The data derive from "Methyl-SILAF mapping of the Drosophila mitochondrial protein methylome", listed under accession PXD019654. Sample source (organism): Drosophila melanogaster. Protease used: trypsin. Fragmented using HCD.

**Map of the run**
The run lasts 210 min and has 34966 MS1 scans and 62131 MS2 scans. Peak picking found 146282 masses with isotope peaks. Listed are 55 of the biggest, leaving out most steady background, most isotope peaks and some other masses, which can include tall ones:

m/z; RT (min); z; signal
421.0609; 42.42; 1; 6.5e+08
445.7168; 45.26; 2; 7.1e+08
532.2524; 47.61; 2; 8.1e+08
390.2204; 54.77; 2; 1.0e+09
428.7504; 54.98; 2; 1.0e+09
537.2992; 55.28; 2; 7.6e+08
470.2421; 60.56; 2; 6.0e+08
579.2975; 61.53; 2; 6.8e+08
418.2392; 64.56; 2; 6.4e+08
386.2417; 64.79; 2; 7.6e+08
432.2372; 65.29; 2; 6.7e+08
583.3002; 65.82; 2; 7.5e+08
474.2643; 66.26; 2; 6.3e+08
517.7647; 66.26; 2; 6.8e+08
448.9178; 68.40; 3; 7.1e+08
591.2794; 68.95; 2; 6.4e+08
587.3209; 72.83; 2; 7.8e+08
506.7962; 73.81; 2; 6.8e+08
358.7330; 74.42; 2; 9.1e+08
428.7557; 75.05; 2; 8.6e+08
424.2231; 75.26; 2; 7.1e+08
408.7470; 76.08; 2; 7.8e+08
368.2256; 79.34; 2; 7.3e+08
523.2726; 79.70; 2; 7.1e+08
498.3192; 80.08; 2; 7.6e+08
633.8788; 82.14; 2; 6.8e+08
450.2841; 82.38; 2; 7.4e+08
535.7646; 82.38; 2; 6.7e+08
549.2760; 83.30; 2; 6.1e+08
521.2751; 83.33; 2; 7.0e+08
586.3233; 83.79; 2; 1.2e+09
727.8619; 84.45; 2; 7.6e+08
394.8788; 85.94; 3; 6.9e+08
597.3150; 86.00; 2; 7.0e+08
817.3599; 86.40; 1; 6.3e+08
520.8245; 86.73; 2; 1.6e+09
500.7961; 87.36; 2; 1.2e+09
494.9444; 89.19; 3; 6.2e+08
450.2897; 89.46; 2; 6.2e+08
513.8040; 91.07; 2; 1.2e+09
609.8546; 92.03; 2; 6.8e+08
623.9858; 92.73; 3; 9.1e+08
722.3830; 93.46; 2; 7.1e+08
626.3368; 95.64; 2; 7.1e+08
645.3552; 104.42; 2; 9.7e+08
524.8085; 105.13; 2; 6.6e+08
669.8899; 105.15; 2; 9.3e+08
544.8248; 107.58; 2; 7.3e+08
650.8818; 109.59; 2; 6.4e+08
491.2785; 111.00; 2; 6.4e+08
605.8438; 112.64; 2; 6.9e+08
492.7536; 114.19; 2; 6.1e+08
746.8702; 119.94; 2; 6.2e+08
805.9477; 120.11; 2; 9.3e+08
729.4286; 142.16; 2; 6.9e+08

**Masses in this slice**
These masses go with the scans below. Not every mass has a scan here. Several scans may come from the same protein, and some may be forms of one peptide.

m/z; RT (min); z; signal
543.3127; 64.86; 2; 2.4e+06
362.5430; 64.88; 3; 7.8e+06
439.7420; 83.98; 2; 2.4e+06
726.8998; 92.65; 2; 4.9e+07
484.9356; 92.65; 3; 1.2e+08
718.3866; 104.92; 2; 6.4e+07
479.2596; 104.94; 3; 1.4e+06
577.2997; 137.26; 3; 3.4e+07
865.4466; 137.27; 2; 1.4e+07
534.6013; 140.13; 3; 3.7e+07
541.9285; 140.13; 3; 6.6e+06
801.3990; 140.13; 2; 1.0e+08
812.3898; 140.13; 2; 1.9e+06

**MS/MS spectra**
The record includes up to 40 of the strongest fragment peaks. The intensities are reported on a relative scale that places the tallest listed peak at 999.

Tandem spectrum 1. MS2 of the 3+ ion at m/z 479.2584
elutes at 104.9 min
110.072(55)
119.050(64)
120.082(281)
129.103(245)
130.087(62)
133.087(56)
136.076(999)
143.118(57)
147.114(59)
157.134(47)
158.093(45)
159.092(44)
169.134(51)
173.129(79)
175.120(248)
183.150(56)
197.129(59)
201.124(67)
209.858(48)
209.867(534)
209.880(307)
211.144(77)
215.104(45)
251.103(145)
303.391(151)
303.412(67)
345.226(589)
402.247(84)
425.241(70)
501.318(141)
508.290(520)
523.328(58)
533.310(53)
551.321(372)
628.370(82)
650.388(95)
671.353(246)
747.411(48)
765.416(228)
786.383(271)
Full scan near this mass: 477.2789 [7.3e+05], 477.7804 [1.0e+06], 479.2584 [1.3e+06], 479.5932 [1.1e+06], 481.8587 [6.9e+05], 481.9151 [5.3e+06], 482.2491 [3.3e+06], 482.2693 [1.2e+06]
Annotation: y1+ +R = 175.120, y3+ +GL = 345.226, y4+ +Y = 508.290, y5+ +Y = 671.353, y6+ +D = 786.383, b5+ = 551.321, b6+ +V = 650.388, b7+ +D = 765.416, y1-NH3+ = 158.093, b5-H2O+ = 533.310, b7-H2O+ = 747.411, a5+ = 523.328, PL-CO internal = 183.150, PL internal = 211.144, VD internal = 215.104, PLVD internal = 425.241, Imm-Y = 136.076
Proposed sequence: [-17.0265]-QTKPLVDYYGLR
Conf.: 99%
Source protein: Adenylate kinase 2 (Ak2, Q9U915)

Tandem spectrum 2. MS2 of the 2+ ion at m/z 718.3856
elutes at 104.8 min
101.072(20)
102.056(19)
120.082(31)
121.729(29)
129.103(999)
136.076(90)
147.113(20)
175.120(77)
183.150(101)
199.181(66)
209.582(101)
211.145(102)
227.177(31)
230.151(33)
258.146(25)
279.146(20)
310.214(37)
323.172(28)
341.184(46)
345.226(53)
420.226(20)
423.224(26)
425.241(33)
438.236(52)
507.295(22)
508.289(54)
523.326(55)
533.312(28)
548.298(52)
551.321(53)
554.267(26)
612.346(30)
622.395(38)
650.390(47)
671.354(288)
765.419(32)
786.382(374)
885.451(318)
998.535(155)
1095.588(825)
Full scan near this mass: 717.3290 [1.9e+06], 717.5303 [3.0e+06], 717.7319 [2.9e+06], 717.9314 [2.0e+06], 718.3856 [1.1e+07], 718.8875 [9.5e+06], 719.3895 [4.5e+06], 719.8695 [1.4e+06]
The same neutral mass as scan 1, at another charge and at about the same time. Shared peaks include scan 1's b5+, b6+, b7+, y1+, y3+, y4+, y5+ and y6+.
Annotation: y1+ +R = 175.120, y3+ +GL = 345.226, y4+ +Y = 508.289, y5+ +Y = 671.354, y6+ +D = 786.382, y7+ +V = 885.451, y8+ +L = 998.535, y9+ +P = 1095.588, y9++ = 548.298, y10++ +K = 612.346, b3+ +[-17.0265]-QTK = 341.184, b4+ +P = 438.236, b5+ +L = 551.321, b6+ +V = 650.390, b7+ +D = 765.419, b3-H2O+ = 323.172, b4-H2O+ = 420.226, b5-H2O+ = 533.312, a5+ = 523.326, a6+ = 622.395, PL-CO internal = 183.150, PL internal = 211.145, TK internal = 230.151, PLV internal = 310.214, PLVD internal = 425.241, Imm-Q = 101.072, Imm-Y = 136.076
Proposed sequence: [-17.0265]-QTKPLVDYYGLR
Conf.: 99%
Source protein: Adenylate kinase 2 (Ak2, Q9U915)

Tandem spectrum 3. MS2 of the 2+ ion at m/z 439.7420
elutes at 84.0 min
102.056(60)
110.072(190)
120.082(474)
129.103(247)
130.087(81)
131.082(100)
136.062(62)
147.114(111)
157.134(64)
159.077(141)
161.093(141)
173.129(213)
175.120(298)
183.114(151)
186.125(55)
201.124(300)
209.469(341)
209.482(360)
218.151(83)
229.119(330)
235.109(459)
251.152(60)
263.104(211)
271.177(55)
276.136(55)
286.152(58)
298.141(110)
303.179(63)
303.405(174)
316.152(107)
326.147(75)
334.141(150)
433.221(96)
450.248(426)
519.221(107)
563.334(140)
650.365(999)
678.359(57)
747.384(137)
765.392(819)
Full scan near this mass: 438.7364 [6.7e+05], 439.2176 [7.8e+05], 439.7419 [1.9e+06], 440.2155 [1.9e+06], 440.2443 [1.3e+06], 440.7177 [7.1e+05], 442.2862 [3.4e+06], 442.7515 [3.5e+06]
Annotation: y1+ +R = 175.120, y2+ +Q = 303.179, y3+ +F = 450.248, y4+ +I = 563.334, y5+ +S = 650.365, y6+ +D = 765.392, b2+ +ID = 229.119, b3+ +S = 316.152, y2-NH3+ = 286.152, y3-NH3+ = 433.221, y6-H2O+ = 747.384, b3-H2O+ = 298.141, a2+ = 201.124, FQ internal = 276.136, Imm-F = 120.082
Proposed sequence: IDSIFQR
Conf.: 99%
Source protein: Adenylate kinase 2 (Ak2, Q9U915)

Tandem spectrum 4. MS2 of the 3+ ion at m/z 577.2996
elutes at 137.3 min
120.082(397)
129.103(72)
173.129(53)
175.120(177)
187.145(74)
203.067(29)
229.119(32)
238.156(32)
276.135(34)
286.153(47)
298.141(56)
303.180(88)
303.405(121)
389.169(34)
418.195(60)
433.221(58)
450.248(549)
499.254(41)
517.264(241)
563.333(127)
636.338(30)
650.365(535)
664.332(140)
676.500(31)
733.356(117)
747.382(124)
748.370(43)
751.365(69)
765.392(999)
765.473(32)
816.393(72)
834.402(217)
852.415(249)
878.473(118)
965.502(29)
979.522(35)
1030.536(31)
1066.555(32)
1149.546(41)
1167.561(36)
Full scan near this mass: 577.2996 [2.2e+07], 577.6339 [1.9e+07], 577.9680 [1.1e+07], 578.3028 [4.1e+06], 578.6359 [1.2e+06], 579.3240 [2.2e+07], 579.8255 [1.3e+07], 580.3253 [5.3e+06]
Relative to scan 3, the neutral mass is about 851.41 Da heavier. The peaks in common include that scan's y1+, y2+, y3+, y4+, y5+ and y6+. Shifted by that mass: that scan's b3+ to 1167.561 (b11+ here).
Annotation: y1+ +R = 175.120, y2+ +Q = 303.180, y3+ +F = 450.248, y4+ +I = 563.333, y5+ +S = 650.365, y6+ +D = 765.392, y7+ +I = 878.473, y8+ +T = 979.522, y9+ +S = 1066.555, b4+ = 418.195, b5+ +V = 517.264, b6+ +F = 664.332, b7+ +S = 751.365, b8+ +T = 852.415, b9+ +I = 965.502, b11+ +DS = 1167.561, y2-NH3+ = 286.153, y3-NH3+ = 433.221, y6-H2O+ = 747.382, y6-NH3+ = 748.370, b5-H2O+ = 499.254, b7-H2O+ = 733.356, b8-H2O+ = 834.402, b11-H2O+ = 1149.546, a6+ = 636.338, SD internal = 203.067, ID internal = 229.119, FQ internal = 276.135, SSDV internal = 389.169, Imm-F = 120.082
Proposed sequence: KSSDVFSTIDSIFQR
Conf.: 99%
Source protein: Adenylate kinase 2 (Ak2, Q9U915)

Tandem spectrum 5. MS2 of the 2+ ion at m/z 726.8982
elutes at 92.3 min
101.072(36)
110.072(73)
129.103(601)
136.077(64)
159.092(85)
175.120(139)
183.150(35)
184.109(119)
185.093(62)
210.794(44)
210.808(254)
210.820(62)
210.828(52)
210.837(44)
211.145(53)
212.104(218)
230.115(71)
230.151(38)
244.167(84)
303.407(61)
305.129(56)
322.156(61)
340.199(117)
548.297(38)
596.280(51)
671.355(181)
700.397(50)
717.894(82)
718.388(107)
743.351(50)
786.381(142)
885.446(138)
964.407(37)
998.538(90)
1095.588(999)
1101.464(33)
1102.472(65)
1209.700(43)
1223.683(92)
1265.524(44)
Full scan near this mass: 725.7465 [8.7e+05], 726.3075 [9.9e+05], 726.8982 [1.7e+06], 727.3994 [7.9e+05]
Against scan 2, this peptide measures about 17.03 Da heavier. Shared peaks include that scan's y1+, y5+, y6+, y7+, y8+, y9+ and y9++.
Annotation: y1+ +R = 175.120, y5+ = 671.355, y6+ +D = 786.381, y7+ +V = 885.446, y8+ +L = 998.538, y9+ +P = 1095.588, y9++ = 548.297, y10+ +K = 1223.683, b2+ +QT = 230.115, b2-H2O+ = 212.104, b3-H2O+ = 340.199, a1+ = 101.072, p-H2O++ = 717.894, p-NH3++ = 718.388, PL-CO internal = 183.150, PL internal = 211.145, TK internal = 230.151, Imm-Y = 136.077
Proposed sequence: QTKPLVDYYGLR
Conf.: 99%
Source protein: Adenylate kinase 2 (Ak2, Q9U915)

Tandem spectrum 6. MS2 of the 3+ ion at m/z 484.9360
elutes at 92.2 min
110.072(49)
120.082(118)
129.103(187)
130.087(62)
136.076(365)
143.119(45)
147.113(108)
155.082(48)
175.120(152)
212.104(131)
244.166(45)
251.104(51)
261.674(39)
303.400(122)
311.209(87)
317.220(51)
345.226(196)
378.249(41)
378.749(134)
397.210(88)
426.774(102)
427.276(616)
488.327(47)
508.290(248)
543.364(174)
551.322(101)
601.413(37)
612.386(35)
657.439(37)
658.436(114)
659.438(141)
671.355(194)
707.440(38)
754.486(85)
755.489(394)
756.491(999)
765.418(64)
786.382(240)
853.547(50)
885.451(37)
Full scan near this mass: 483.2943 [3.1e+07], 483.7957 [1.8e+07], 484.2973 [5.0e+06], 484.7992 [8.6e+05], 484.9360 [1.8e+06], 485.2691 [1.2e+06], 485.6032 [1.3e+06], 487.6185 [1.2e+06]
The same neutral mass as scan 5, in a different charge state and at about the same time. Recurring here: that scan's y1+, y5+, y6+ and y7+.
Annotation: y1+ +R = 175.120, y3+ +GL = 345.226, y4+ +Y = 508.290, y5+ +Y = 671.355, y6+ +D = 786.382, y7+ +V = 885.451, b2-H2O+ = 212.104, b5-NH3+ = 551.322, b7-NH3+ = 765.418, Imm-Y = 136.076
Proposed sequence: QTKPLVDYYGLR
Conf.: 99%
Source protein: Adenylate kinase 2 (Ak2, Q9U915)

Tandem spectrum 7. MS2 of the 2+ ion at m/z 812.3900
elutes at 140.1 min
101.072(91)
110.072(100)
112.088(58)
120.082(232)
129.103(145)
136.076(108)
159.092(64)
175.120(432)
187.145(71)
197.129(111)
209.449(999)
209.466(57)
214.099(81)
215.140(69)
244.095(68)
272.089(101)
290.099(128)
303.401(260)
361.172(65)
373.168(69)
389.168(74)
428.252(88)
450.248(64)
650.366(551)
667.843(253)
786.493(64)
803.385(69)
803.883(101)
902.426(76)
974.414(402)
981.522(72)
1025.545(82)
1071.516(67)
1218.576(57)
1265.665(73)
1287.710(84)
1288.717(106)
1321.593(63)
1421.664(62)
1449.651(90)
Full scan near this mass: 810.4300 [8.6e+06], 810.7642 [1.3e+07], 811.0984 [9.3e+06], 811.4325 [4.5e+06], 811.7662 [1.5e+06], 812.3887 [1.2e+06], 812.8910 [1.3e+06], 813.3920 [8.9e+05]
Annotation: y1+ +R = 175.120, y3+ +FQ = 450.248, y5+ +SI = 650.366, y11++ = 667.843, b3+ +SSD = 290.099, b4+ +V = 389.168, b9+ = 974.414, b12+ +SIF = 1321.593, b13+ +Q = 1449.651, y9-NH3+ = 1071.516, y10-NH3+ = 1218.576, b3-H2O+ = 272.089, a4+ = 361.172, a13+ = 1421.664, p-H2O++ = 803.385, p-NH3++ = 803.883, TI-CO internal = 187.145, TI-H2O internal = 197.129, TI internal = 215.140, Imm-Q = 101.072, Imm-R-NH3 = 112.088, Imm-F = 120.082
Proposed sequence: SSDVFSTIDSIFQR plus a sodium ion in place of a proton (+21.982 Da), site not determined
Conf.: 40%
Source protein: Adenylate kinase 2 (Ak2, Q9U915), if the peptide is right

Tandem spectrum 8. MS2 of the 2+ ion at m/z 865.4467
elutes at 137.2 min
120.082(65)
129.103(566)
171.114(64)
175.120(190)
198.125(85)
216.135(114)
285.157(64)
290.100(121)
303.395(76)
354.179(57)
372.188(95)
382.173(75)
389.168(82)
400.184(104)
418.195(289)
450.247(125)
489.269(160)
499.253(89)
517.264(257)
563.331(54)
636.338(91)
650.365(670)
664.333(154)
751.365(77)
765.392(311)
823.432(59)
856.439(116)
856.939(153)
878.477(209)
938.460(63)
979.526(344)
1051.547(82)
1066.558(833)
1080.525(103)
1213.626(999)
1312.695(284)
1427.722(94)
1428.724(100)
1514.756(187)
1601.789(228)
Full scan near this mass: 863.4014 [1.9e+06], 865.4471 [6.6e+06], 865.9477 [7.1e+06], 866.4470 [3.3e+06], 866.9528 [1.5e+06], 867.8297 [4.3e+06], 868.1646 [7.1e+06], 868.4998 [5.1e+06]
Same neutral mass as scan 4, at another charge and at about the same time. Recurring here: scan 4's y1+, y3+, y4+, y5+, y6+, y7+, y8+ and y9+.
Annotation: y1+ +R = 175.120, y3+ +FQ = 450.247, y4+ +I = 563.331, y5+ +S = 650.365, y6+ +D = 765.392, y7+ +I = 878.477, y8+ +T = 979.526, y9+ +S = 1066.558, y10+ +F = 1213.626, y11+ +V = 1312.695, y13+ +SD = 1514.756, y14+ +S = 1601.789, b2+ +KS = 216.135, b4+ +SD = 418.195, b5+ +V = 517.264, b6+ +F = 664.333, b7+ +S = 751.365, b10+ +TID = 1080.525, b13+ +SIF = 1427.722, b2-H2O+ = 198.125, b3-H2O+ = 285.157, b4-H2O+ = 400.184, b5-H2O+ = 499.253, a5+ = 489.269, a6+ = 636.338, p-H2O++ = 856.439, p-NH3++ = 856.939, SSD internal = 290.100, SSDV internal = 389.168, Imm-F = 120.082, b13+ isotope = 1428.724
Proposed sequence: KSSDVFSTIDSIFQR
Conf.: 99%
Source protein: Adenylate kinase 2 (Ak2, Q9U915)

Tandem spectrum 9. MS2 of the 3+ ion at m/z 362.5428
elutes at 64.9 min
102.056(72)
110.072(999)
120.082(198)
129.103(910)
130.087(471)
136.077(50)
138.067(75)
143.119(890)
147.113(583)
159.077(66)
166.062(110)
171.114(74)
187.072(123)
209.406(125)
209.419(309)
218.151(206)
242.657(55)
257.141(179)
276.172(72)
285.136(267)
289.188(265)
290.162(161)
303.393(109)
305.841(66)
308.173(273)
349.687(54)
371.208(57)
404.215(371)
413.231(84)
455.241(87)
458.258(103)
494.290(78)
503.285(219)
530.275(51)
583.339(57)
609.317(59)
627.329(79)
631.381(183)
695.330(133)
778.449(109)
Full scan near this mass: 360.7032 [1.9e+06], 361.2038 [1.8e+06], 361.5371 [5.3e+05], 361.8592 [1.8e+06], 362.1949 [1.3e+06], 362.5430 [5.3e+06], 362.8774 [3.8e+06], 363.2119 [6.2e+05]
Annotation: y1+ +K = 147.113, y2+ +A = 218.151, y3+ +A = 289.188, y4+ +D = 404.215, y5+ +V = 503.285, y6+ +K = 631.381, y7+ +F = 778.449, y8++ +H = 458.258, y8+++ = 305.841, b2+ +GL = 171.114, b3+ +H = 308.173, b4+ +F = 455.241, b5+ +K = 583.339, y1-H2O+ = 129.103, y1-NH3+ = 130.087, b3-H2O+ = 290.162, a2+ = 143.119, DA-CO internal = 159.077, DA internal = 187.072, HF-CO internal = 257.141, FK internal = 276.172, HF internal = 285.136, HFK internal = 413.231, Imm-H = 110.072, Imm-F = 120.082
Proposed sequence: GLHFKVDAAK
Conf.: 99%
Source protein: Adenylate kinase 2 (Ak2, Q9U915)

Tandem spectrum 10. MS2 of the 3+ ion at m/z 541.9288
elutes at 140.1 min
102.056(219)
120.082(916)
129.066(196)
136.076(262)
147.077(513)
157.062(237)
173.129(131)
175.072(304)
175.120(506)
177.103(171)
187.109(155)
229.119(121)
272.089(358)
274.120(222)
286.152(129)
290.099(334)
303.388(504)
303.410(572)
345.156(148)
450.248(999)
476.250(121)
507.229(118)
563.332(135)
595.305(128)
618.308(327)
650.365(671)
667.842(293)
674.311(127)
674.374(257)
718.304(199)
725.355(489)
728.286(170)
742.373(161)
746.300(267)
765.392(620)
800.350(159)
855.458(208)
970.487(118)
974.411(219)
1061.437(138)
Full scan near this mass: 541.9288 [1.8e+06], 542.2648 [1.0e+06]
Annotation: nothing assigned
Proposed sequence: no confident match

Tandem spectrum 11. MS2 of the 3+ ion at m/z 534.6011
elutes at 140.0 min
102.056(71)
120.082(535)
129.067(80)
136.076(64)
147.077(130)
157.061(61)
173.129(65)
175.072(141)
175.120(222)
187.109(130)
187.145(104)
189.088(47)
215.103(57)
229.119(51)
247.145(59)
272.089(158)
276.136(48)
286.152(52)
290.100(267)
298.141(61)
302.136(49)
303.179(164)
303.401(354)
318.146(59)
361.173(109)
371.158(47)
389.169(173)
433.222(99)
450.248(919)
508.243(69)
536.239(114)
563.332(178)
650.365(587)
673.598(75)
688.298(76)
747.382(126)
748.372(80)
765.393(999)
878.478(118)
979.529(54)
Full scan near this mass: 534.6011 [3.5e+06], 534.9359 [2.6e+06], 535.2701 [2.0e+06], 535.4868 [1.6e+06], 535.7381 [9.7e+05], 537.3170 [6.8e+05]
Against scan 4, the neutral mass is about 128.10 Da lighter. Recurring here: scan 4's y1+, y2+, y3+, y4+, y5+, y6+, y7+ and y8+. Moved by the same mass: scan 4's b4+ to 290.100 (b3+ here), b5+ to 389.169 (b4+ here), b6+ to 536.239 (b5+ here).
Annotation: y1+ +R = 175.120, y2+ +Q = 303.179, y3+ +F = 450.248, y4+ +I = 563.332, y5+ +S = 650.365, y6+ +D = 765.393, y7+ +I = 878.478, y8+ +T = 979.529, b2+ +SS = 175.072, b3+ +D = 290.100, b4+ +V = 389.169, b5+ +F = 536.239, y2-NH3+ = 286.152, y3-NH3+ = 433.222, y6-H2O+ = 747.382, y6-NH3+ = 748.372, b2-H2O+ = 157.061, b3-H2O+ = 272.089, b4-H2O+ = 371.158, a2+ = 147.077, a4+ = 361.173, a5+ = 508.243, DV-CO internal = 187.109, ST internal = 189.088, DV internal = 215.103, ID internal = 229.119, VF internal = 247.145, FQ internal = 276.136, SDV internal = 302.136, Imm-F = 120.082
Proposed sequence: SSDVFSTIDSIFQR
Conf.: 99%
Source protein: Adenylate kinase 2 (Ak2, Q9U915)

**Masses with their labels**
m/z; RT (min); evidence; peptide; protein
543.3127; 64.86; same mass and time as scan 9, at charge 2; GLHFKVDAAK; Ak2
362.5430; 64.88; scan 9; GLHFKVDAAK; Ak2
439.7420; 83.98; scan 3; IDSIFQR; Ak2
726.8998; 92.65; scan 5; QTKPLVDYYGLR; Ak2
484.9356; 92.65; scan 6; QTKPLVDYYGLR; Ak2
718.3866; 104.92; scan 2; [-17.0265]-QTKPLVDYYGLR; Ak2
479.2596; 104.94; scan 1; [-17.0265]-QTKPLVDYYGLR; Ak2
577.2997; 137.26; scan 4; KSSDVFSTIDSIFQR; Ak2
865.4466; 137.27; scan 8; KSSDVFSTIDSIFQR; Ak2
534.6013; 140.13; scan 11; SSDVFSTIDSIFQR; Ak2
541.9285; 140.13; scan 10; not assigned; -
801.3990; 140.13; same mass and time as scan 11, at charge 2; SSDVFSTIDSIFQR; Ak2
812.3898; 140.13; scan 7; SSDVFSTIDSIFQR plus a sodium ion in place of a proton (+21.982 Da), site not determined (only a guess); Ak2, if the peptide is right

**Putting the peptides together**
- Scans 1, 2, 3, 4, 5, 6, 8, 9 and 11: 5 peptides of Adenylate kinase 2 (Ak2, Q9U915). These scans cover residues 196-232 of its 240 residues. Scan 7 may belong here too.